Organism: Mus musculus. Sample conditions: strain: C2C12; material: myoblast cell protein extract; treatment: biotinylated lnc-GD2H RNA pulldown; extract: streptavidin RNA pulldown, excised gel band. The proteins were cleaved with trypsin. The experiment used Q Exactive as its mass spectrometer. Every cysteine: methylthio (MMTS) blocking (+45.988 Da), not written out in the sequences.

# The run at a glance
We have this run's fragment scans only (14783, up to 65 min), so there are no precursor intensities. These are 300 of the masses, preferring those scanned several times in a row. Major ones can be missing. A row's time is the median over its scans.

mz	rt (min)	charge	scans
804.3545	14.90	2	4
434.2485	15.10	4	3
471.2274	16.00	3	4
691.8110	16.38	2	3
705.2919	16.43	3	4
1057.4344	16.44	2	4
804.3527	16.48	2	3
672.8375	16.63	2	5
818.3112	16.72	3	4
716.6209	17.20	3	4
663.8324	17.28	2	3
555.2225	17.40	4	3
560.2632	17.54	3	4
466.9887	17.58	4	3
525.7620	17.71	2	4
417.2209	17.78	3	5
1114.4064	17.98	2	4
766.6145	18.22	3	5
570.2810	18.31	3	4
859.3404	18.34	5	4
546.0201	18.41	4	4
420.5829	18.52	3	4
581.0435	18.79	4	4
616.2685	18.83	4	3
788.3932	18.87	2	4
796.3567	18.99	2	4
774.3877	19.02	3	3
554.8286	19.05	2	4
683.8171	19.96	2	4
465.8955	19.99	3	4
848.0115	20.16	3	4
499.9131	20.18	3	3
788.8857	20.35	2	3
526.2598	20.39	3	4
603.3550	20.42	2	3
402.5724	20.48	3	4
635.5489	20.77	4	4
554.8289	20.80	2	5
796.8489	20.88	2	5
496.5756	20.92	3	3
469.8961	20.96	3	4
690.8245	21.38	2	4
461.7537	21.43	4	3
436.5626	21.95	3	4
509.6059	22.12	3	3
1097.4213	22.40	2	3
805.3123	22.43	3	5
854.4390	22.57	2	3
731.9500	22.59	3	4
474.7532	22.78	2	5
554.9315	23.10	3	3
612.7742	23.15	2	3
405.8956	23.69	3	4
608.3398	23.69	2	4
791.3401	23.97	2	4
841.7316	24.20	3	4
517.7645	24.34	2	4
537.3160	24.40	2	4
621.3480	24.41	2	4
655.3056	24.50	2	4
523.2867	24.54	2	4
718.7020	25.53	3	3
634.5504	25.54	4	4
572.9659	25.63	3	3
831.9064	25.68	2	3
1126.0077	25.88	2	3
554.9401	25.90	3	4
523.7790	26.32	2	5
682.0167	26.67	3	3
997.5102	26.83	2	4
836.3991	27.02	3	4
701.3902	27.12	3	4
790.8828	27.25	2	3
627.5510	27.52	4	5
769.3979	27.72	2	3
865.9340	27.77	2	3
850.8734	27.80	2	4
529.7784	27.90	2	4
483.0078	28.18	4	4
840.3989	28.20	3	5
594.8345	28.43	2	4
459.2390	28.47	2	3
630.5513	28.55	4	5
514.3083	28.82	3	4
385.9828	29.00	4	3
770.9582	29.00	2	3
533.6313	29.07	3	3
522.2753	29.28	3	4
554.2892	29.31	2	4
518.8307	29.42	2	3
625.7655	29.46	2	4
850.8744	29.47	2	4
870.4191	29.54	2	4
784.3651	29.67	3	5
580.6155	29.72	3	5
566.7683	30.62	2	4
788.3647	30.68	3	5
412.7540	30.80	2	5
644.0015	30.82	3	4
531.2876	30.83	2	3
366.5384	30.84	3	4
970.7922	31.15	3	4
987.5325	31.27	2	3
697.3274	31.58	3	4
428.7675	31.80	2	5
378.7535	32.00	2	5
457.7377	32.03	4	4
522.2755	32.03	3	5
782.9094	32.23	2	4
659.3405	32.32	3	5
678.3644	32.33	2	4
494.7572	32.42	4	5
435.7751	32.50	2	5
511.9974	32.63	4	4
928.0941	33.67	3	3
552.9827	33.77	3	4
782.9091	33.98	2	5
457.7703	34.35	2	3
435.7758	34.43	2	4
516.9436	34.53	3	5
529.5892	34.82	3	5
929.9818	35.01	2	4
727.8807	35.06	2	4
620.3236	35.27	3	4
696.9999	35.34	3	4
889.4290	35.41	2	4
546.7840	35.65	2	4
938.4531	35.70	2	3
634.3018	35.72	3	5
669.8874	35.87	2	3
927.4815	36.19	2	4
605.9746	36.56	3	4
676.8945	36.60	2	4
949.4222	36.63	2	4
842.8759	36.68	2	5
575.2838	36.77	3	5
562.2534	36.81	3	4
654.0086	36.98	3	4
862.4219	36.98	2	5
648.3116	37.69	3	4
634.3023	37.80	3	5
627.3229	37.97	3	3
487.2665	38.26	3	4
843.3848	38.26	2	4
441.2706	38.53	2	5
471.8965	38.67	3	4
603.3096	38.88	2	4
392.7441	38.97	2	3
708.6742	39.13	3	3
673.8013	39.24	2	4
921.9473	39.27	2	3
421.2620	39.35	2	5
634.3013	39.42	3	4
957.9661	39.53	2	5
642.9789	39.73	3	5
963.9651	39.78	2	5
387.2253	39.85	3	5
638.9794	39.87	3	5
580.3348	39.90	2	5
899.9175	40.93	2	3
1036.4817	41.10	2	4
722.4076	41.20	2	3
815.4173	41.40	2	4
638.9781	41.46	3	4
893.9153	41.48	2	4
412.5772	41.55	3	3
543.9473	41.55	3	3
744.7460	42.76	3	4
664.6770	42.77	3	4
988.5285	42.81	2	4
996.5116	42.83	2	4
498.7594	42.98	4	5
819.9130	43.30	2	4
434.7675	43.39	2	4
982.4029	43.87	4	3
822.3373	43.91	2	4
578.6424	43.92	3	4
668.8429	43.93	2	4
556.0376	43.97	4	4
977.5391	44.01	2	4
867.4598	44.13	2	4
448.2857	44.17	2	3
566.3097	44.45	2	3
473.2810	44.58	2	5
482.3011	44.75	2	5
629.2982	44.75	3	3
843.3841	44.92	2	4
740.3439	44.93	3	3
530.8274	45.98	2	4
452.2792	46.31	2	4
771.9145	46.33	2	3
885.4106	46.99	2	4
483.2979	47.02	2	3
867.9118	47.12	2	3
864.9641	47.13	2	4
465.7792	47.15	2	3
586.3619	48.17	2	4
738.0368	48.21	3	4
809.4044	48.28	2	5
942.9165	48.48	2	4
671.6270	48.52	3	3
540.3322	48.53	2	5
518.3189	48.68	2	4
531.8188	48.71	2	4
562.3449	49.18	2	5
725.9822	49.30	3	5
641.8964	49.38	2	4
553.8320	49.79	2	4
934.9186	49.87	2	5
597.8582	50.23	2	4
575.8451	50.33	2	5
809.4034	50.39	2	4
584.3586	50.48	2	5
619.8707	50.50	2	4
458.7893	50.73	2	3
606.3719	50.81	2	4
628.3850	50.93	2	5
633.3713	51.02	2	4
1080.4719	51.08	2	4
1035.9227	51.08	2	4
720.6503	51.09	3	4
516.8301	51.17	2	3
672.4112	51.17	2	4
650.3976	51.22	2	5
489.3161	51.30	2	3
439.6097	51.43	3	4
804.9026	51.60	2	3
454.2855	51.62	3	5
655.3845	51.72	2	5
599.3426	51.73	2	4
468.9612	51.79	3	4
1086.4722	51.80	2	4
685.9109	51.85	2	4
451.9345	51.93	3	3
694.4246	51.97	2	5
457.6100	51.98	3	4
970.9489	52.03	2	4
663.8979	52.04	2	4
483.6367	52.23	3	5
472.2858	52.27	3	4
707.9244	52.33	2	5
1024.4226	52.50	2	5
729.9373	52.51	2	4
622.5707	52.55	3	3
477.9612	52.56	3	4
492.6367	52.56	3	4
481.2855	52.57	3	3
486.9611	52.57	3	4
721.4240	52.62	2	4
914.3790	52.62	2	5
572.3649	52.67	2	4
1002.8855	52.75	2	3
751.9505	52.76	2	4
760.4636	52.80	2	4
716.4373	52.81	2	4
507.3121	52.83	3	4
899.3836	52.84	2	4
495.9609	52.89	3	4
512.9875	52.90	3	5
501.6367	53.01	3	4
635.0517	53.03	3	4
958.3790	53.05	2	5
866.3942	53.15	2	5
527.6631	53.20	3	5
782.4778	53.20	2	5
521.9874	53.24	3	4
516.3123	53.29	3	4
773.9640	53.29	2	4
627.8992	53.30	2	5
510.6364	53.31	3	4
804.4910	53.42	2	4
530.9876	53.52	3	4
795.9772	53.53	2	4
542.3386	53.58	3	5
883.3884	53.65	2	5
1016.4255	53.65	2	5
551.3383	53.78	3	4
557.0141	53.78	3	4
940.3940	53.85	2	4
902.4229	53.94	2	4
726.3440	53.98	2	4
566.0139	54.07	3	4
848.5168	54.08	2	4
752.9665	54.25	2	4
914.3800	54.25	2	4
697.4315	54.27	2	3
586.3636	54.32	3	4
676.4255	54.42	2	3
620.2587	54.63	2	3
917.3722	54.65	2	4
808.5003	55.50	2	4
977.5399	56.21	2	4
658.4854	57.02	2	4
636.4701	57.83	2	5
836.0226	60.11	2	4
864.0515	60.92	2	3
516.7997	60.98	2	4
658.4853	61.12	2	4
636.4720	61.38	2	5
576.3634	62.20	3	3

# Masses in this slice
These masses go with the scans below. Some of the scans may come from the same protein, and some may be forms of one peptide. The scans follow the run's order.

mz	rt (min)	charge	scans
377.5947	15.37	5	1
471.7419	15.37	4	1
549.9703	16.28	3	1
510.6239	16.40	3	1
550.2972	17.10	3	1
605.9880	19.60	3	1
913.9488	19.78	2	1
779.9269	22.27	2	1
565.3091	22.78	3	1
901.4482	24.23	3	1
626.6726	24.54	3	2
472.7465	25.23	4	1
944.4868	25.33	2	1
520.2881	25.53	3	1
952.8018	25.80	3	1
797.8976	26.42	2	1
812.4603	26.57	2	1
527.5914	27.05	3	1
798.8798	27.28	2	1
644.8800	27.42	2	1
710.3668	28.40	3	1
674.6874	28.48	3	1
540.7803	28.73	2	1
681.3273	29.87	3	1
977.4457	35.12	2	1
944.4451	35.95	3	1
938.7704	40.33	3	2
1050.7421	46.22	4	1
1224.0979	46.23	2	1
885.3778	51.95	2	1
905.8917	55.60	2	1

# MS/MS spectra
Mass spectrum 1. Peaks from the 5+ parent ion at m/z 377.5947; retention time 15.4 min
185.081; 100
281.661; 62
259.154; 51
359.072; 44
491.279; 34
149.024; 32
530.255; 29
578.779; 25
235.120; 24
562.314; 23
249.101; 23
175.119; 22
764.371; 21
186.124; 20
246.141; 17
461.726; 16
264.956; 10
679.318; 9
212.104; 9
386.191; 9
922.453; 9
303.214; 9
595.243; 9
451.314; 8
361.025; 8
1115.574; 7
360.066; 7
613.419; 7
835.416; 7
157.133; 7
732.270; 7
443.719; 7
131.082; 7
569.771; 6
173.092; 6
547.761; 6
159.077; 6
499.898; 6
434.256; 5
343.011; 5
Labelled peaks:
131.082,internal GT-CO
157.133,a2
159.077,internal GT
173.092,internal TA
175.119,y1
186.124,internal GK
235.120,internal PH
246.141,y4^2
281.661,y5^2
303.214,y2
386.191,y11^3
434.256,y3
461.726,y9^2
491.279,y4
530.255,y10^2
562.314,y5
569.771,y11-H2O^2
578.779,y11^2
764.371,y7
835.416,y8
922.453,y9
Proposed peptides:
  LAGKGTAEPHSASDAGMKR, near certain
From: Lysophosphatidylserine lipase ABHD12 (Abhd12, Q99LR1)

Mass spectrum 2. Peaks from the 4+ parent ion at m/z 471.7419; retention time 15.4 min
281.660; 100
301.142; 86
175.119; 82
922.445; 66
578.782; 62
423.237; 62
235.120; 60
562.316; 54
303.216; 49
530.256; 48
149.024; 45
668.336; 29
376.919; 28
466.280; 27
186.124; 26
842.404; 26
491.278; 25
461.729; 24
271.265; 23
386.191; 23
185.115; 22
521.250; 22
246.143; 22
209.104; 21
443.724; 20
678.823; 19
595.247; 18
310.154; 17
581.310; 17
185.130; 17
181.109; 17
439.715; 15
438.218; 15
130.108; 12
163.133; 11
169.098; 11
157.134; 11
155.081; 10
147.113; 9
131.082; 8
The same neutral mass as scan 1, in a different charge state and at about the same time. Shared peaks include scan 1's y4^2, y5, y5^2, y9, y9^2, y10^2, y11^2 and y11^3.
Labelled peaks:
157.134,a2
175.119,y1
185.130,b2
186.124,internal GK
235.120,internal PH
246.143,y4^2
281.660,y5^2
303.216,y2
386.191,y11^3
461.729,y9^2
491.278,y4
521.250,y10-H2O^2
530.256,y10^2
562.316,y5
578.782,y11^2
595.247,internal PHSASD
678.823,y13^2
922.445,y9
Proposed peptides:
  LAGKGTAEPHSASDAGMKR, near certain
From: Lysophosphatidylserine lipase ABHD12 (Abhd12, Q99LR1)

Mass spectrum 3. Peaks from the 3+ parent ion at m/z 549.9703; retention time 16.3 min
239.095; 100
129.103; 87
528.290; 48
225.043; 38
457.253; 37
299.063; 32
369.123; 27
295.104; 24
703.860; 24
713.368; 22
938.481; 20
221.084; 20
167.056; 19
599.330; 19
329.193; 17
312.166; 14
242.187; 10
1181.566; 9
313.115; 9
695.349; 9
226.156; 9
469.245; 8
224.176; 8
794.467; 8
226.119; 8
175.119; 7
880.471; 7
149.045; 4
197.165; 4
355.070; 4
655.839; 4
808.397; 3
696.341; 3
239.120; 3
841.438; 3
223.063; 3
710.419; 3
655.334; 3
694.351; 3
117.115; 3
Labelled peaks:
175.119,y1
224.176,b2-H2O
226.119,internal GAP
242.187,b2
312.166,y3-NH3
329.193,y3
457.253,y5
528.290,y6
599.330,y7
655.334,y13^2
655.839,y13^2 iso1
694.351,internal PKNEPQ
695.349,y14-NH3^2
696.341,y8-NH3
703.860,y14^2
710.419,b6
713.368,y8
841.438,y9
938.481,y10
1181.566,y12
Proposed peptides:
  KLPKNEPQNAAGAPGR, near certain
From: Ras-related protein Rab-5C (Rab5c, P35278)

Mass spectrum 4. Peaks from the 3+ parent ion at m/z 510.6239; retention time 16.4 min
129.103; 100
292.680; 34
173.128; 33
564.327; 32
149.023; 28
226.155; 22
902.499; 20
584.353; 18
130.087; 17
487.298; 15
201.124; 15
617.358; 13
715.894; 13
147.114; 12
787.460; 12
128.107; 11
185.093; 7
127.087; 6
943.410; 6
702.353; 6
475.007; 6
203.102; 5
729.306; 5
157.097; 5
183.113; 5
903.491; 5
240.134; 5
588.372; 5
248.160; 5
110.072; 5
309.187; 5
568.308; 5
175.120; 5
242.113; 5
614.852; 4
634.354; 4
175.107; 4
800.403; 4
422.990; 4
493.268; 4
Labelled peaks:
129.103,y1-H2O
130.087,y1-NH3
147.114,y1
173.128,a2
183.113,b2-H2O
201.124,b2
242.113,internal GPS
248.160,y2
309.187,y6^2
564.327,y11^2
568.308,internal PKN[Deamidated]GLG
614.852,y12^2
617.358,y6
715.894,y14^2
787.460,y8
800.403,b8
902.499,y9
Proposed peptides:
  VTTTPKN[Deamidated]GLGPSKTK, near certain
From: Fibronectin (Fn1, P11276)

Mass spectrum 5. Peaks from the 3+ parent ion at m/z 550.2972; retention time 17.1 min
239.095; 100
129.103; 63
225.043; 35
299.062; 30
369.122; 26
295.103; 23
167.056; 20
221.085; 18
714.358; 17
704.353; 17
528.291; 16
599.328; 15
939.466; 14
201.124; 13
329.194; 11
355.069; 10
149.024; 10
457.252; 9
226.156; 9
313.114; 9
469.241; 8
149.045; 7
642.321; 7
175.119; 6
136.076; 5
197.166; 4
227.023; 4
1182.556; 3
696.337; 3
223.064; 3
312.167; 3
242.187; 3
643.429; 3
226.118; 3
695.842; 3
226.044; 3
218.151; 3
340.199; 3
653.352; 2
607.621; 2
Compared with scan 3, this peptide measures about 0.98 Da heavier. The peaks in common include that scan's b2, y1, y3, y5, y6 and y7. Shifted by that mass, divided by the ion's charge: scan 3's y8 to 714.358, y10 to 939.466, y12 to 1182.556, y14^2 to 704.353.
Labelled peaks:
175.119,y1
226.118,internal GAP
242.187,b2
312.167,y3-NH3
329.194,y3
340.199,internal PKN
457.252,y5
469.241,internal PKNE
528.291,y6
599.328,y7
695.842,y14-NH3^2
696.337,y14-NH3^2 iso1
704.353,y14^2
714.358,y8
939.466,y10
1182.556,y12
Proposed peptides:
  KLPKNEPQN[Deamidated]AAGAPGR, near certain
From: Ras-related protein Rab-5C (Rab5c, P35278)

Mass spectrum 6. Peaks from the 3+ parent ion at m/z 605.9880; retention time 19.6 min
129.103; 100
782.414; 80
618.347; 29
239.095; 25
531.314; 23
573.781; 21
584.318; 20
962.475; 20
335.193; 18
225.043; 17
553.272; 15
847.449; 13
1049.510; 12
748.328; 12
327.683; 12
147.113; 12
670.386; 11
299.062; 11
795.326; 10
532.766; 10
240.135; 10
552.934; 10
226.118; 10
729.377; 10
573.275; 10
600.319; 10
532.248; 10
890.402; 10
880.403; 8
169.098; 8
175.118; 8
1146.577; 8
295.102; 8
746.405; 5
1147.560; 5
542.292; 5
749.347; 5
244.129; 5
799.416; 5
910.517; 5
Labelled peaks:
129.103,y1-H2O
147.113,y1
226.118,b2-NH3
335.193,y3
531.314,y5
573.781,y11^2
618.347,y6
670.386,b6
729.377,y7-NH3
746.405,y7
847.449,y8
962.475,y9
1049.510,y10
1146.577,y11
Proposed peptides:
  KNAKDIPSDTQSPVSTK, near certain
From: Myb-binding protein 1A (Mybbp1a, Q7TPV4)

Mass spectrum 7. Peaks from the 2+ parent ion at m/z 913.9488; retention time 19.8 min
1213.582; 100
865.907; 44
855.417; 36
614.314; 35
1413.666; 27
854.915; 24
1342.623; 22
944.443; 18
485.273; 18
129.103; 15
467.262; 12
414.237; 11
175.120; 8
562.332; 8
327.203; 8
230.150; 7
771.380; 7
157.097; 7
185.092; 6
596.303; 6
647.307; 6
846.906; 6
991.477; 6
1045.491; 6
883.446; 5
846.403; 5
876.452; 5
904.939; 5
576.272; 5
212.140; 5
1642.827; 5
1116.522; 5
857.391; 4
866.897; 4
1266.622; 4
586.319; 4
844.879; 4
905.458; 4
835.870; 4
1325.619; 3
Labelled peaks:
157.097,a2
175.120,y1
185.092,b2
212.140,internal TK-H2O
230.150,internal TK
327.203,internal PTK
414.237,b4
467.262,b5-H2O
485.273,b5
576.272,y5
586.319,a6
596.303,b6-H2O
614.314,b6
647.307,y6
771.380,y15^2
883.446,b9
904.939,parent-H2O^2
944.443,y9
1045.491,y10
1116.522,y11
1213.582,y12
1325.619,y13-NH3
1342.623,y13
1413.666,y14
1642.827,y16
Proposed peptides:
  SPTKAEPATPAEAAQSDR, near certain
From: Myb-binding protein 1A (Mybbp1a, Q7TPV4)

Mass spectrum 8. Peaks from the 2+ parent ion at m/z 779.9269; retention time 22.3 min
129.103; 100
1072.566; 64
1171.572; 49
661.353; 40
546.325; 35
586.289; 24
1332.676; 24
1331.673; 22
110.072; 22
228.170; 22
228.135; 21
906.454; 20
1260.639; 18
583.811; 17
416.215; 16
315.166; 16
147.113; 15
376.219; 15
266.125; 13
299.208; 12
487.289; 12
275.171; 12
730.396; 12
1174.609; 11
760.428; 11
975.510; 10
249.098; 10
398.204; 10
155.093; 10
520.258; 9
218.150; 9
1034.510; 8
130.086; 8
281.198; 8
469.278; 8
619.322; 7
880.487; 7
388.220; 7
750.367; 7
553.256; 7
Labelled peaks:
129.103,y1-H2O
130.086,y1-NH3
147.113,y1
218.150,y2
228.135,internal QV
228.170,b2
275.171,y3
281.198,b3-H2O
299.208,b3
315.166,internal SQV
376.219,y4
388.220,internal KAST
469.278,b5-H2O
487.289,b5
546.325,y6
583.811,b12-NH3^2
661.353,y7
730.396,y15^2
760.428,y8
880.487,b9-H2O
975.510,y10
1072.566,y11
1260.639,y13
1331.673,y14
1332.676,y14 iso1
Proposed peptides:
  VKASTPSQVN[Deamidated]GITGAK, near certain
From: Myb-binding protein 1A (Mybbp1a, Q7TPV4)

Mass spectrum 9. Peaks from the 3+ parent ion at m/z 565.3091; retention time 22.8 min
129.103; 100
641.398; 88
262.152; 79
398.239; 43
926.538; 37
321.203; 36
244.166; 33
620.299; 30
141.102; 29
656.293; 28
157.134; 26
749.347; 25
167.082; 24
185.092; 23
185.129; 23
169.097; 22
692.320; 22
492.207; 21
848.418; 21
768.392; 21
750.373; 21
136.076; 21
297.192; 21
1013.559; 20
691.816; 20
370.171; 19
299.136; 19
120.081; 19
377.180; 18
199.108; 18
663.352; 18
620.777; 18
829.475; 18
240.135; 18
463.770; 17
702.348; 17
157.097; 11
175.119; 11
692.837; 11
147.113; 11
Labelled peaks:
129.103,y1-H2O
141.102,a2
147.113,y1
169.097,b2
244.166,y2
297.192,internal PAK
299.136,internal PSN
321.203,y6^2
370.171,b4
398.239,internal TPAK
463.770,y9^2
641.398,y6
663.352,b7-H2O
750.373,b8-H2O
768.392,b8
829.475,y8
848.418,b9-NH3
926.538,y9
1013.559,y10
Proposed peptides:
  APSNPTLSPSTPAKTPK, near certain
From: Myb-binding protein 1A (Mybbp1a, Q7TPV4)

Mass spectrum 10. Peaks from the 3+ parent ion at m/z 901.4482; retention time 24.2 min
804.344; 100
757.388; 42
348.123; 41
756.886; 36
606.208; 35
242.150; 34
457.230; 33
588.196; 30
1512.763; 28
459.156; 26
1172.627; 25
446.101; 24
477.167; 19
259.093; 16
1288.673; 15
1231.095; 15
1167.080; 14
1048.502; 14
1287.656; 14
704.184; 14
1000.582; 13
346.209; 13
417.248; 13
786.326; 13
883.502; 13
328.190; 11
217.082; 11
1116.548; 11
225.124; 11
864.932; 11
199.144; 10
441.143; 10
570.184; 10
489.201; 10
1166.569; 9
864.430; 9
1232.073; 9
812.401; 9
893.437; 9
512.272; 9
Labelled peaks:
225.124,b2-NH3
242.150,b2
756.886,y15^2
757.388,y15^2 iso1
812.401,y16-NH3^2
864.430,y17^2
864.932,y17^2 iso1
883.502,y9-H2O
1000.582,y10
1166.569,y23^2
1167.080,y23^2 iso1
1172.627,y12
1231.095,y24^2
1287.656,y13
1512.763,y15
Proposed peptides:
  LQETSDTSLSQPQN[Deamidated]GDVPKETGKGGK, very likely
From: ATP-dependent RNA helicase DDX18 (Ddx18, Q8K363)

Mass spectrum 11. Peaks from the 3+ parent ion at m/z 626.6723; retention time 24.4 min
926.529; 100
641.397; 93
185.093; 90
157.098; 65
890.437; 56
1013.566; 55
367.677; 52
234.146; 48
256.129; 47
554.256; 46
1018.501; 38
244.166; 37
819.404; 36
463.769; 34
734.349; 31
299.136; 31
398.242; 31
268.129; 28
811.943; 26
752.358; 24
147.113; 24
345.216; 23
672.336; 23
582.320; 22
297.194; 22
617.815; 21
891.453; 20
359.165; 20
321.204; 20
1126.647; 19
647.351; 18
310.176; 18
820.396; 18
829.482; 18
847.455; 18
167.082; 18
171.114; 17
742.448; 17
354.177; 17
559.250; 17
Compared with scan 9, the neutral mass is about 184.09 Da heavier. Shared peaks include that scan's y1, y2, y6, y6^2, y8, y9, y9^2 and y10. Moved by the same mass: scan 9's b4 to 554.256 (b6 here).
Labelled peaks:
147.113,y1
157.098,a2
167.082,b2-H2O
185.093,b2
244.166,y2
256.129,b3
297.194,internal PAK
299.136,internal PSN
321.204,y6^2
345.216,y3
398.242,internal TPAK
463.769,y9^2
554.256,b6
641.397,y6
734.349,b8-H2O
742.448,y7
752.358,b8
811.943,y16^2
829.482,y8
847.455,y17^2
926.529,y9
1013.566,y10
1126.647,y11
Proposed peptides:
  SPAPSNPTLSPSTPAKTPK, near certain
From: Myb-binding protein 1A (Mybbp1a, Q7TPV4)

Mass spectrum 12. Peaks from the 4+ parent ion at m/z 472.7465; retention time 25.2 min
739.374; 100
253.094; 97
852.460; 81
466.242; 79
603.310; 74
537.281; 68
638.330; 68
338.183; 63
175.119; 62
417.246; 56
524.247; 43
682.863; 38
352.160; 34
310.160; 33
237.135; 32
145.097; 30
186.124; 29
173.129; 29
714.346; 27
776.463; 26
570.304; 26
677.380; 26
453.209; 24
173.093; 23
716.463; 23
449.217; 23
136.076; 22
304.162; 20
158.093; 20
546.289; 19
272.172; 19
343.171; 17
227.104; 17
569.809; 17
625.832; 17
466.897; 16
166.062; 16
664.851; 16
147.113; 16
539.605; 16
Labelled peaks:
136.076,imm. Y
145.097,a2
158.093,y1-NH3
173.093,b2
175.119,y1
186.124,internal GK
227.104,internal PE
237.135,internal VH
253.094,internal HD
338.183,y2
352.160,internal VHD
449.217,y3-NH3
453.209,internal TVHD
466.242,y3
524.247,b5
537.281,y4
539.605,y14^3
569.809,y10^2
625.832,b12^2
638.330,y5
682.863,y12^2
739.374,y6
852.460,y7
Proposed peptides:
  ATVHDPETGKLTTAQYR, near certain
From: Isoform 2 of Prolyl 4-hydroxylase subunit alpha-1 (P4ha1, Q60715-2) (or a close relative)

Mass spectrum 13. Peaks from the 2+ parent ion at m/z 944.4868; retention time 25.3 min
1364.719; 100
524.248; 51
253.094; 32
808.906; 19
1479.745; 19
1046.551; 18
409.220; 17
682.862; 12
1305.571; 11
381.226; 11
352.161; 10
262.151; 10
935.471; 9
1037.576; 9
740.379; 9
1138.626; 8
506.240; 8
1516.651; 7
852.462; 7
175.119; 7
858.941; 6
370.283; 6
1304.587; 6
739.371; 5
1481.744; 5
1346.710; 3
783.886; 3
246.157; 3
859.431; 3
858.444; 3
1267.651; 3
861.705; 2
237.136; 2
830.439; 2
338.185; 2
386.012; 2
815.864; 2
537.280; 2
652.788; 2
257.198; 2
Same neutral mass as scan 12, at another charge and at about the same time. The peaks in common include scan 12's b5, y1, y2, y4, y6, y7 and y12^2.
Labelled peaks:
175.119,y1
237.136,internal VH
253.094,internal HD
338.185,y2
352.161,internal VHD
381.226,a4
409.220,b4
506.240,b5-H2O
524.248,b5
537.280,y4
682.862,y12^2
739.371,y6
740.379,y13^2
808.906,y14^2
852.462,y7
858.444,y15^2
935.471,parent-H2O^2
1037.576,y9
1138.626,y10
1346.710,y12-H2O
1364.719,y12
1479.745,y13
Proposed peptides:
  ATVHDPETGKLTTAQYR, near certain
From: Isoform 2 of Prolyl 4-hydroxylase subunit alpha-1 (P4ha1, Q60715-2) (or a close relative)

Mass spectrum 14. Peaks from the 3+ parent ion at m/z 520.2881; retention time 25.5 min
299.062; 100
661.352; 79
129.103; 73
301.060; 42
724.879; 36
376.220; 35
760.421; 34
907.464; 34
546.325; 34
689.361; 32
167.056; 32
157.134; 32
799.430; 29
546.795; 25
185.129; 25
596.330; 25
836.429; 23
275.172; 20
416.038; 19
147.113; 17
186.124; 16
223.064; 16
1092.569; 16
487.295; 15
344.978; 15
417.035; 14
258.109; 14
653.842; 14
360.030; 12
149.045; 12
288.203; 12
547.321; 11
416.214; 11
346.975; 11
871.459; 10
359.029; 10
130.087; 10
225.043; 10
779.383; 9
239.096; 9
Same neutral mass as scan 8, in a different charge state, but 3 min later. The peaks in common include scan 8's y1, y3, y4, y6, y7 and y8.
Labelled peaks:
129.103,y1-H2O
130.087,y1-NH3
147.113,y1
275.172,y3
376.220,y4
546.325,y6
661.352,y7
760.421,y8
799.430,b8
871.459,y9-NH3
Proposed peptides:
  VKASTPSQVN[Deamidated]GITGAK, very likely
From: Myb-binding protein 1A (Mybbp1a, Q7TPV4)

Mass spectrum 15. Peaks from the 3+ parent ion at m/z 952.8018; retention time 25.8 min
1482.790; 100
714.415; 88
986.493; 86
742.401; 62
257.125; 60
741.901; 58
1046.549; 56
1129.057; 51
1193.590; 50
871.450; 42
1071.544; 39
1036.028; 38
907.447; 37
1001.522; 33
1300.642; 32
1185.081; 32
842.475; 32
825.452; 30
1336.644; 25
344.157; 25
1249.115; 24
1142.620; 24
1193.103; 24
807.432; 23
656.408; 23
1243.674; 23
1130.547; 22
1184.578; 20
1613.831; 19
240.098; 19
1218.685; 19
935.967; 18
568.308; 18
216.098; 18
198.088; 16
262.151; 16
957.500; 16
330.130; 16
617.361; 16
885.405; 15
Labelled peaks:
198.088,internal SQ-H2O
216.098,internal SQ
240.098,b3-NH3
257.125,b3
344.157,b4
568.308,internal PPSTGK
617.361,y6
714.415,y7
741.901,y15^2
742.401,y15^2 iso1
825.452,y8-NH3
842.475,y8
871.450,y18^2
885.405,b9
935.967,y19^2
957.500,y9
986.493,y20^2
1036.028,y21^2
1071.544,y22^2
1129.057,y23^2
1142.620,y11
1184.578,y24-NH3^2
1185.081,y24-NH3^2 iso1
1193.103,y24^2
1243.674,y12
1300.642,y26^2
1482.790,y15
1613.831,y16
Proposed peptides:
  NAASQQDAVTEGAMPAATGKDQPPSTGKK, near certain
From: Myb-binding protein 1A (Mybbp1a, Q7TPV4)

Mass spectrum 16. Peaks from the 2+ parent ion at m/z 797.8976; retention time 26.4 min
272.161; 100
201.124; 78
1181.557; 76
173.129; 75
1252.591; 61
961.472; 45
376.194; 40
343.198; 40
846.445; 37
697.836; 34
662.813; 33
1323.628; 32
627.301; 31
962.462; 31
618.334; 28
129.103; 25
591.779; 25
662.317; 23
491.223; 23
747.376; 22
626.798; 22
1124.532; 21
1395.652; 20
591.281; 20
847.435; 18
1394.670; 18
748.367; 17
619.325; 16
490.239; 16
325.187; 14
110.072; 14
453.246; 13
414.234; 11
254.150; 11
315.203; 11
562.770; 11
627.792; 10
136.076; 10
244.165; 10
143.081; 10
Labelled peaks:
136.076,imm. Y
143.081,internal AA
173.129,a2
201.124,b2
244.165,a3
254.150,b3-H2O
272.161,b3
315.203,a4
325.187,b4-H2O
343.198,b4
376.194,y3
414.234,b5
453.246,b6-H2O
490.239,y4
562.770,y9^2
591.281,y10^2
591.779,y10^2 iso1
618.334,y5
626.798,y11^2
627.301,y11^2 iso1
662.317,y12^2
662.813,y12^2 iso1
697.836,y13^2
747.376,y6
846.445,y7
961.472,y8
1124.532,y9
1181.557,y10
1252.591,y11
1323.628,y12
1394.670,y13
Proposed peptides:
  SLAAAGYDVEKNNSR, near certain
From: Histone H1.1 (H1-1, P43275)

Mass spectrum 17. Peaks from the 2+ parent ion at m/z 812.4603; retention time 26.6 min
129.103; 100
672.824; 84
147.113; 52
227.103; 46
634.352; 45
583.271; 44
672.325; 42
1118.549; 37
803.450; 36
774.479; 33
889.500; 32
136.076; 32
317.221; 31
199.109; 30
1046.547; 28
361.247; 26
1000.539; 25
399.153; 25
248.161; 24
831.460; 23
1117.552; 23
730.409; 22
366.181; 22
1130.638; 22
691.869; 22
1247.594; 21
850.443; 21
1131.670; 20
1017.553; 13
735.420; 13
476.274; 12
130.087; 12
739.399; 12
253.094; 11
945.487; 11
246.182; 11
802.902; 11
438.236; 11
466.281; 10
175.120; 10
Labelled peaks:
129.103,y1-H2O
130.087,y1-NH3
147.113,y1
248.161,y2
361.247,y3
366.181,internal DHL
476.274,y4
634.352,y11^2
691.869,y12^2
730.409,b13-H2O^2
735.420,b6
739.399,b13^2
774.479,y7
803.450,parent-H2O^2
850.443,b7
889.500,y8
1000.539,y9-NH3
1017.553,y9
1130.638,y10
Proposed peptides:
  IKDHLQN[Deamidated]GKLDLTK, near certain
From: Nucleolar RNA helicase 2 (Ddx21, Q9JIK5)

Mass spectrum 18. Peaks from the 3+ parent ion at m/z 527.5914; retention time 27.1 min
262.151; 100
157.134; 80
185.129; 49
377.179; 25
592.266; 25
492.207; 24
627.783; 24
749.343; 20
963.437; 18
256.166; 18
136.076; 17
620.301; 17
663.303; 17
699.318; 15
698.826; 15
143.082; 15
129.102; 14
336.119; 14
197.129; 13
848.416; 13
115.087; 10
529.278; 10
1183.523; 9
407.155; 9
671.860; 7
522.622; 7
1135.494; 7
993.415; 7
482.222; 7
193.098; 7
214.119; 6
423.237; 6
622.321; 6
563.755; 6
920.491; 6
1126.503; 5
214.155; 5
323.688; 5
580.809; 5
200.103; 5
Labelled peaks: none made
Proposed peptides: no confident match

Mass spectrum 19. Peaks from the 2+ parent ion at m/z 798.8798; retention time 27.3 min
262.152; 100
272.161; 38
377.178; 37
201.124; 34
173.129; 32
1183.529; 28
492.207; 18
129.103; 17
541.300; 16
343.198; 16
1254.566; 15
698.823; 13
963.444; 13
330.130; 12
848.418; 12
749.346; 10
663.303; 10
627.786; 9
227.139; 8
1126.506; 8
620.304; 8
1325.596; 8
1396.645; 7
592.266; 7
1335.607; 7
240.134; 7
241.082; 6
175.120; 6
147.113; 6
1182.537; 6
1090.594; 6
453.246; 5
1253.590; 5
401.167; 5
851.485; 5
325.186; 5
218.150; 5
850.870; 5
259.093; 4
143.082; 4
Relative to scan 16, this peptide measures about 1.96 Da heavier. Recurring here: that scan's b2, b3 and b4. Moved by the same mass: that scan's y4 to 492.207, y5 to 620.304, y8 to 963.444, y9 to 1126.506, y10 to 1183.529.
Labelled peaks:
143.082,internal AA
173.129,a2
175.120,y1
201.124,b2
262.152,y2
272.161,b3
325.186,b4-H2O
343.198,b4
377.178,y3
453.246,b6-H2O
492.207,y4
592.266,y10^2
620.304,y5
627.786,y11^2
663.303,y12^2
698.823,y13^2
749.346,b8
848.418,b9
963.444,y8
1126.506,y9
1183.529,y10
1254.566,y11
1325.596,y12
1335.607,b13
1396.645,y13
Proposed peptides:
  SLAAAGYDVEKN[Deamidated]N[Deamidated]SR, near certain
From: Histone H1.1 (H1-1, P43275)

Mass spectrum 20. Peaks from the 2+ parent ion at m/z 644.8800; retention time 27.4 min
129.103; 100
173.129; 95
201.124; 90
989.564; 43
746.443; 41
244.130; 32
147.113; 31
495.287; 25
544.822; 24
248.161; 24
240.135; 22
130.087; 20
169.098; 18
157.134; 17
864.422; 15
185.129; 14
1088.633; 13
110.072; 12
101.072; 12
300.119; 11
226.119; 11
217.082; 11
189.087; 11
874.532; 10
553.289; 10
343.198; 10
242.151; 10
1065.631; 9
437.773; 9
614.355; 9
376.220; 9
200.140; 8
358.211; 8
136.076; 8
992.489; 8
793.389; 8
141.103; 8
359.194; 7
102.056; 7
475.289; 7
Labelled peaks:
101.072,imm. Q
129.103,y1-H2O
130.087,y1-NH3
147.113,y1
173.129,a2
201.124,b2
244.130,internal N[Deamidated]K
248.161,y2
343.198,internal VN[Deamidated]K
358.211,y3-H2O
359.194,y3-NH3
376.220,y3
437.773,y8^2
475.289,y4
495.287,y9^2
544.822,y10^2
746.443,y7
874.532,y8
989.564,y9
1088.633,y10
Proposed peptides:
  SLVN[Deamidated]KGTLVQTK, near certain
From: Histone H1.1 (H1-1, P43275)

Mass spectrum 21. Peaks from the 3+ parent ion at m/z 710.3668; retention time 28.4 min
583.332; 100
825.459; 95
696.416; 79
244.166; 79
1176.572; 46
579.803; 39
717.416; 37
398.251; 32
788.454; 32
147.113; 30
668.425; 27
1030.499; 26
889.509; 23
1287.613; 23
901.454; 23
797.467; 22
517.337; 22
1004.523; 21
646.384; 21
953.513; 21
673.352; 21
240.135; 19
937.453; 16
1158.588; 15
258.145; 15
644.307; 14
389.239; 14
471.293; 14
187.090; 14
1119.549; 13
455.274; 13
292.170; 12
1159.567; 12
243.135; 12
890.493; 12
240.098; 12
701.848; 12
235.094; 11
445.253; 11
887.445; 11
Labelled peaks:
147.113,y1
243.135,internal LE
258.145,y2-H2O
292.170,b5^2
389.239,y3
398.251,b3
445.253,y8^2
455.274,b4
517.337,y4
583.332,b5
644.307,y12-NH3^2
646.384,y5
668.425,a6
696.416,b6
717.416,y6
788.454,y7
797.467,a7
825.459,b7
889.509,y8
953.513,b8
1004.523,y9
1119.549,y10
1176.572,y11
1287.613,y12-NH3
Proposed peptides:
  RLQGQLEQGDDTAAEKLEK, near certain
From: ATP-binding cassette sub-family F member 1 (Abcf1, Q6P542)

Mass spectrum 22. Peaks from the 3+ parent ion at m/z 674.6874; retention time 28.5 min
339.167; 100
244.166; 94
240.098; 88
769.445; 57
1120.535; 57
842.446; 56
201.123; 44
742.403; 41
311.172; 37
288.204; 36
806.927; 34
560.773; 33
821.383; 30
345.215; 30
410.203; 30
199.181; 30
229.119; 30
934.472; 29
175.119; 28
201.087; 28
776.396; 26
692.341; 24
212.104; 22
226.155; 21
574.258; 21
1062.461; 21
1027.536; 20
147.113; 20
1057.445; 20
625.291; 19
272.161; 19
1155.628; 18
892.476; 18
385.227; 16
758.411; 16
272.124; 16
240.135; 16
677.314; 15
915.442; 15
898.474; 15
Labelled peaks:
147.113,y1
201.087,internal AE
201.123,internal VT
212.104,a2
226.155,y2-H2O
229.119,internal VE
240.098,b2
244.166,y2
272.124,internal AEA
311.172,a3
339.167,b3
345.215,y3
385.227,y7^2
410.203,b4
742.403,y13^2
769.445,y7
806.927,y14^2
842.446,y15^2
1027.536,y9
1155.628,y10
Proposed peptides:
  [Gln->pyro-Glu]-QQVAEAEKKEEPVEVTPK, near certain
From: Surfeit locus protein 6 (Surf6, P70279)

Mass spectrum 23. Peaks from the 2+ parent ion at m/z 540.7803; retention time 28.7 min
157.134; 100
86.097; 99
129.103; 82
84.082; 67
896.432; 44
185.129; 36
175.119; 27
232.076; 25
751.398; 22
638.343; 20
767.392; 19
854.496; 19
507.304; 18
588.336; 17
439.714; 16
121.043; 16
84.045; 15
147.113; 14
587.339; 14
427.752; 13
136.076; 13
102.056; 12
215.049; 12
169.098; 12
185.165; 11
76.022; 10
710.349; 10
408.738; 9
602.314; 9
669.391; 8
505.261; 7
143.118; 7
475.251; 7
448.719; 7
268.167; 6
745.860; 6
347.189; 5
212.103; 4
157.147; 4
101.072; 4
Labelled peaks:
84.045,imm. E-H2O
84.082,imm. K-NH3
86.097,imm. L/I
102.056,imm. E
157.134,a2
175.119,y1
185.129,b2
439.714,y7-H2O^2
448.719,y7^2
505.261,y8^2
507.304,y4
638.343,y5
767.392,y6
896.432,y7
Proposed peptides:
  AIEEMGFKR, near certain
From: ATP-dependent RNA helicase DDX18 (Ddx18, Q8K363)

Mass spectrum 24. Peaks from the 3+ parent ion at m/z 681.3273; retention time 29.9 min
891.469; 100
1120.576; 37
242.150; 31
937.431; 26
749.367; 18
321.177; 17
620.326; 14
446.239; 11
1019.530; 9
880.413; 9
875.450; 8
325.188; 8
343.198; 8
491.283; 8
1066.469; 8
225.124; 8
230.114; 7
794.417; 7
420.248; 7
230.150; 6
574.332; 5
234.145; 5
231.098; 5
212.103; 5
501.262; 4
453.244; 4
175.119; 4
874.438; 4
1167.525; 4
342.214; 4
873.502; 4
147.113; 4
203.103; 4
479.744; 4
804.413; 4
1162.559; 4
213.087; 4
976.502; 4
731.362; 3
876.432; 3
Labelled peaks:
147.113,y1
230.150,b2
234.145,y2
321.177,y3
420.248,y4
479.744,b9-H2O^2
491.283,y5
620.326,y6
731.362,y7-H2O
749.367,y7
804.413,b7
875.450,b8
880.413,y8
937.431,y9
976.502,b9
1066.469,y10
1162.559,b11
1167.525,y11
Proposed peptides:
  TKSKTEEATEGMEEAVSSK, near certain
From: Nucleolar RNA helicase 2 (Ddx21, Q9JIK5)
Likely interfering peptide: IQTQPGYANTLR, charge 2, m/z 681.36; its peaks: y1 175.119, b2 242.150, b3 343.198, y5 574.332, y7 794.417, y8 891.469, y9 1019.530, y10 1120.576

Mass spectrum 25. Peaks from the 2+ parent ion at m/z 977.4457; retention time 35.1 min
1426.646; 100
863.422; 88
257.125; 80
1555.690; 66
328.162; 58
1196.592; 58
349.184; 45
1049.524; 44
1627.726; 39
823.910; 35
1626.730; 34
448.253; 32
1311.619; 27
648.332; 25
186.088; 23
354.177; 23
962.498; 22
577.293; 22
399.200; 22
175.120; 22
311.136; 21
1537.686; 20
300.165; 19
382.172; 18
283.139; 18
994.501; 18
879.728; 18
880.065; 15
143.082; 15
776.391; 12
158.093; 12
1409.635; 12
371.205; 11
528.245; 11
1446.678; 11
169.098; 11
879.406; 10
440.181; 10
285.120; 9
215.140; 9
Labelled peaks:
143.082,b2
158.093,y1-NH3
175.120,y1
186.088,internal AN
257.125,b3
300.165,a4
311.136,b4-NH3
328.162,b4
349.184,y3
371.205,a5
382.172,b5-NH3
399.200,b5
448.253,y4
528.245,b6
577.293,y5
648.332,y6
776.391,y7
863.422,y8
962.498,y9
1049.524,y10
1196.592,y11
1311.619,y12
1426.646,y13
1537.686,y14-H2O
1555.690,y14
1626.730,y15
1627.726,y15 iso1
Proposed peptides:
  AANAAEN[Deamidated]DFSVSQAEVSSR, near certain
From: ATP-binding cassette sub-family F member 1 (Abcf1, Q6P542)

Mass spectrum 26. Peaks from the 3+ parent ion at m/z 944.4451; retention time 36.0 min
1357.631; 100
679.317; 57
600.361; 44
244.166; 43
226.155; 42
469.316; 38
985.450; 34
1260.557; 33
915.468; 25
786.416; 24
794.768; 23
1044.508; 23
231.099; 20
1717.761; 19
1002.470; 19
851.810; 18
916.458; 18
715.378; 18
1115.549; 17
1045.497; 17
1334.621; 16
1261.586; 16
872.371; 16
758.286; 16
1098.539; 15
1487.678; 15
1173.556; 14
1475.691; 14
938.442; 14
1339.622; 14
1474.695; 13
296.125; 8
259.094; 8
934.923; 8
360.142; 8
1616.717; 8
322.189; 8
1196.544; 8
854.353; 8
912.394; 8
Labelled peaks:
226.155,y2-H2O
231.099,internal ET
244.166,y2
259.094,internal EE
360.142,internal TEE
469.316,y4
600.361,y5
679.317,y12^2
715.378,y6
786.416,y7
872.371,b8-NH3
915.468,y8
938.442,parent-H2O^3
985.450,b9-NH3
1002.470,b9
1044.508,y9
1098.539,b10-NH3
1115.549,b10
1173.556,y10
1260.557,y11
1334.621,b24-NH3^2
1339.622,y12-H2O
1357.631,y12
1474.695,b13
1475.691,b13 iso1
Proposed peptides:
  QADSETKEIITEEPSEEEADMPKPK, near certain
From: Nucleolar RNA helicase 2 (Ddx21, Q9JIK5)

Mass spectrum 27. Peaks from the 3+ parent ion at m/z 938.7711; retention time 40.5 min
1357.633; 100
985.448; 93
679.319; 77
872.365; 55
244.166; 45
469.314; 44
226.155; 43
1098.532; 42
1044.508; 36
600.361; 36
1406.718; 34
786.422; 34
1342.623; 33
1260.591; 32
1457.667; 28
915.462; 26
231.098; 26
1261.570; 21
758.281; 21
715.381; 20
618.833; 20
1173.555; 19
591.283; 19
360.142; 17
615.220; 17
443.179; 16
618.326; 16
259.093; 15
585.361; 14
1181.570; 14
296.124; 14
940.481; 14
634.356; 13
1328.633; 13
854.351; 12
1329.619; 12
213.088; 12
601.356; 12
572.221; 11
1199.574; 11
Against scan 26, this peptide measures about 17.02 Da lighter. The peaks in common include scan 26's y5, y6, y7, y8, y9, y10, y12 and y12^2. Shifted by that mass: that scan's b9 to 985.448, b10 to 1098.532, b13 to 1457.667.
Labelled peaks:
213.088,internal ET-H2O
226.155,y2-H2O
231.098,internal ET
244.166,y2
259.093,internal EE
360.142,internal TEE
443.179,internal EEPS
469.314,y4
572.221,internal PSEEE
591.283,b11-H2O^2
600.361,y5
615.220,b6
679.319,y12^2
715.381,y6
786.422,y7
854.351,b8-H2O
872.365,b8
915.462,y8
985.448,b9
1044.508,y9
1098.532,b10
1173.555,y10
1181.570,b11-H2O
1199.574,b11
1260.591,y11
1328.633,b12
1357.633,y12
1457.667,b13
Proposed peptides:
  [Gln->pyro-Glu]-QADSETKEIITEEPSEEEADMPKPK, near certain
From: Nucleolar RNA helicase 2 (Ddx21, Q9JIK5)

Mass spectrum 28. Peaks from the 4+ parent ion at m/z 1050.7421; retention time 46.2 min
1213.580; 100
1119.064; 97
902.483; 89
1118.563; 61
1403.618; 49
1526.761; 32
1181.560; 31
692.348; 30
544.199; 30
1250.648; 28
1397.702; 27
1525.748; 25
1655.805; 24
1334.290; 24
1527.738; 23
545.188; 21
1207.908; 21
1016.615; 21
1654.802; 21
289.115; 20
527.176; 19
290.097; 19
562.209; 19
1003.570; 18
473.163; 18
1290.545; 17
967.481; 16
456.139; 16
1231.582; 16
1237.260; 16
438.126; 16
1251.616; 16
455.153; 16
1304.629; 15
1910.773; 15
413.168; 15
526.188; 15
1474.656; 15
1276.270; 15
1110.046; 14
Labelled peaks:
289.115,b3
290.097,internal SSD
413.168,internal PGEE
473.163,b5-H2O
544.199,b6-H2O
545.188,b6-NH3
562.209,b6
692.348,y6
902.483,y8
1110.046,y20-NH3^2
1118.563,y20^2
1119.064,y20^2 iso1
1213.580,y33^3
1237.260,y34^3
1304.629,y36^3
1397.702,y12
1525.748,y14
1526.761,y27^2
1654.802,y15
1655.805,y15 iso1
Proposed peptides:
  SNSSDAPGEESSSETEKEIPVEQKEGAFSNFPISEETVK, very likely
From: Nucleolar RNA helicase 2 (Ddx21, Q9JIK5)

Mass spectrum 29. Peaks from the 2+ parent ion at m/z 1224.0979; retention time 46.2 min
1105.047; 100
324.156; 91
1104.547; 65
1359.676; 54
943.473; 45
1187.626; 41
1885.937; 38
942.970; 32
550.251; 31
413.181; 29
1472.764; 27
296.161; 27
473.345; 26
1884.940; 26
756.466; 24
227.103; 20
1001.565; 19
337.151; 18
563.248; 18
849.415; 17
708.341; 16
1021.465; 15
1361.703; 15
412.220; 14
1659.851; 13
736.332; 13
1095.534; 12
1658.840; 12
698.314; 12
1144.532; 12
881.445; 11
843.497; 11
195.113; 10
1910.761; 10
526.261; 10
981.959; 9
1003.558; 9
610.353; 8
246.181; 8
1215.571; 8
Labelled peaks:
195.113,internal PP
227.103,internal PE
246.181,y2
324.156,internal PPE
337.151,b3
412.220,internal PADK
413.181,internal PEW
473.345,y4
550.251,internal PPEPE
563.248,b5
610.353,internal PADKVV
698.314,internal PEWIGD
736.332,internal PPEPEW
756.466,y7
843.497,y8
942.970,y18^2
943.473,y18^2 iso1
1001.565,y10
1095.534,y21-H2O^2
1104.547,y21^2
1105.047,y21^2 iso1
1187.626,y12
1215.571,parent-NH3^2
1359.676,y14
1472.764,y15
1658.840,y16
1659.851,y16 iso1
1884.940,y18
1885.937,y18 iso1
Proposed peptides:
  [Gln->pyro-Glu]-QQPPEPEWIGDGEGTSPADKVVK, near certain
From: ATP-binding cassette sub-family F member 1 (Abcf1, Q6P542)

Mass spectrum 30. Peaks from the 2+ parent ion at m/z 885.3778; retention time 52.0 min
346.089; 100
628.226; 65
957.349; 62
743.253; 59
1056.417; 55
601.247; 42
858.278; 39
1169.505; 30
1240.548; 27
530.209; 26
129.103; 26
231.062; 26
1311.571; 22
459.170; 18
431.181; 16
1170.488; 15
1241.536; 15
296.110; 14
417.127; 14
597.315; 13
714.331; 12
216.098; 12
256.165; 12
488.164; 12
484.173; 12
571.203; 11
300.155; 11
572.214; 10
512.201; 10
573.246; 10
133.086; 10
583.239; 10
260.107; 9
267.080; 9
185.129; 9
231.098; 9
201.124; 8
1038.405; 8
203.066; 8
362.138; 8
Labelled peaks:
129.103,y1-H2O
185.129,internal IA
203.066,a2
231.062,b2
256.165,internal IAA
296.110,y2
300.155,internal DIA
346.089,b3
431.181,a4
459.170,b4
484.173,y4
512.201,b5-H2O
530.209,b5
571.203,y5
583.239,b6-H2O
601.247,b6
628.226,y6
714.331,b7
743.253,y7
858.278,y8
957.349,y9
1038.405,y10-H2O
1056.417,y10
1169.505,y11
1240.548,y12
1311.571,y13
Proposed peptides:
  DDDIAALVVDN[Deamidated]GSGMCK, near certain
From: Actin, cytoplasmic 1 (Actb, P60710)

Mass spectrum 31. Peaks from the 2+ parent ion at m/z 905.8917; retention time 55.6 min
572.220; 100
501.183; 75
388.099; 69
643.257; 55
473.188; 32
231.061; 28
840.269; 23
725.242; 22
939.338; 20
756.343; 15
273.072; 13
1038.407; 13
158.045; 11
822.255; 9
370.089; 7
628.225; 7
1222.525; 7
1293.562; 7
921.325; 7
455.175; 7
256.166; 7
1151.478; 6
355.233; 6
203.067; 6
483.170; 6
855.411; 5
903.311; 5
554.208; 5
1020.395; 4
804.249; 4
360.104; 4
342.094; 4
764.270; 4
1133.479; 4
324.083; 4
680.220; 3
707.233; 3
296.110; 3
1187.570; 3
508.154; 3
Labelled peaks:
158.045,b1
203.067,internal DD-CO
231.061,internal DD
256.166,internal IAA
273.072,b2
296.110,y2
355.233,internal AALV
360.104,a3
370.089,b3-H2O
388.099,b3
473.188,a4
483.170,b4-H2O
501.183,b4
554.208,b5-H2O
572.220,b5
628.225,y6
643.257,b6
725.242,y7-NH3
756.343,b7
840.269,y8-NH3
855.411,b8
939.338,y9-NH3
1038.407,y10-NH3
1222.525,y12-NH3
1293.562,y13-NH3
Proposed peptides:
  [Acetyl]-DDDIAALVVDNGSGMCK, near certain
From: Actin, cytoplasmic 1 (Actb, P60710)

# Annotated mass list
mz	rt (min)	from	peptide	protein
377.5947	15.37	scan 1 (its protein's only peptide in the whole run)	LAGKGTAEPHSASDAGMKR	Abhd12 (rests on one peptide)
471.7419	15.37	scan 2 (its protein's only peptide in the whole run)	LAGKGTAEPHSASDAGMKR	Abhd12 (rests on one peptide)
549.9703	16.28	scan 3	KLPKNEPQNAAGAPGR	Rab5c
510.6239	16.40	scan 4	VTTTPKN[Deamidated]GLGPSKTK	Fn1
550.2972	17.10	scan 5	KLPKNEPQN[Deamidated]AAGAPGR	Rab5c
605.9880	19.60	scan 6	KNAKDIPSDTQSPVSTK	Mybbp1a
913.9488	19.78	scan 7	SPTKAEPATPAEAAQSDR	Mybbp1a
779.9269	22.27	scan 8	VKASTPSQVN[Deamidated]GITGAK	Mybbp1a
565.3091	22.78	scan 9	APSNPTLSPSTPAKTPK	Mybbp1a
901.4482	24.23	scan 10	LQETSDTSLSQPQN[Deamidated]GDVPKETGKGGK	Ddx18
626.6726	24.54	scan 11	SPAPSNPTLSPSTPAKTPK	Mybbp1a
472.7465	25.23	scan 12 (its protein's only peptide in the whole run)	ATVHDPETGKLTTAQYR	P4ha1 (or a close relative) (rests on one peptide)
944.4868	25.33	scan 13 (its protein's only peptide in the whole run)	ATVHDPETGKLTTAQYR	P4ha1 (or a close relative) (rests on one peptide)
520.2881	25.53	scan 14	VKASTPSQVN[Deamidated]GITGAK	Mybbp1a
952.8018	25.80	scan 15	NAASQQDAVTEGAMPAATGKDQPPSTGKK	Mybbp1a
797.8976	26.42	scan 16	SLAAAGYDVEKNNSR	H1-1
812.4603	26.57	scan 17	IKDHLQN[Deamidated]GKLDLTK	Ddx21
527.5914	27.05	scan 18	unknown	-
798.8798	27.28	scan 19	SLAAAGYDVEKN[Deamidated]N[Deamidated]SR	H1-1
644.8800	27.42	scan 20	SLVN[Deamidated]KGTLVQTK	H1-1
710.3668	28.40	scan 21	RLQGQLEQGDDTAAEKLEK	Abcf1
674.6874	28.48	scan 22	[Gln->pyro-Glu]-QQVAEAEKKEEPVEVTPK	Surf6
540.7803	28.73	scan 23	AIEEMGFKR	Ddx18
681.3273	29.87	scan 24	TKSKTEEATEGMEEAVSSK	Ddx21
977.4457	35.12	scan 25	AANAAEN[Deamidated]DFSVSQAEVSSR	Abcf1
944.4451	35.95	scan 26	QADSETKEIITEEPSEEEADMPKPK	Ddx21
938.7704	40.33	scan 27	[Gln->pyro-Glu]-QADSETKEIITEEPSEEEADMPKPK	Ddx21
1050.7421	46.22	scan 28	SNSSDAPGEESSSETEKEIPVEQKEGAFSNFPISEETVK	Ddx21
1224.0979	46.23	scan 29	[Gln->pyro-Glu]-QQPPEPEWIGDGEGTSPADKVVK	Abcf1
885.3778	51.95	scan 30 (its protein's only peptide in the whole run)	DDDIAALVVDN[Deamidated]GSGMCK	Actb (rests on one peptide)
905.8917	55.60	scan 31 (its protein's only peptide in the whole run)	[Acetyl]-DDDIAALVVDNGSGMCK	Actb (rests on one peptide)

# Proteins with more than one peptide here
- Scans 6, 7, 8, 9, 11, 14 and 15: 6 peptides of Myb-binding protein 1A (Mybbp1a, Q7TPV4). These scans cover residues 6-23, 1153-1169, 1195-1223 and 1228-1262 of its 1344 residues.
- Scans 10 and 23: 2 peptides of ATP-dependent RNA helicase DDX18 (Ddx18, Q8K363). These scans cover residues 27-52 and 183-191 of its 660 residues.
- Scans 16, 19 and 20: 2 peptides of Histone H1.1 (H1-1, P43275). These scans cover residues 67-81 and 88-99 of its 213 residues.
- Scans 17, 24, 26, 27 and 28: 4 peptides of Nucleolar RNA helicase 2 (Ddx21, Q9JIK5). These scans cover residues 36-54, 104-128, 233-271 and 391-404 of its 851 residues.
- Scans 21, 25 and 29: 3 peptides of ATP-binding cassette sub-family F member 1 (Abcf1, Q6P542). These scans cover residues 7-29, 268-286 and 388-406 of its 837 residues.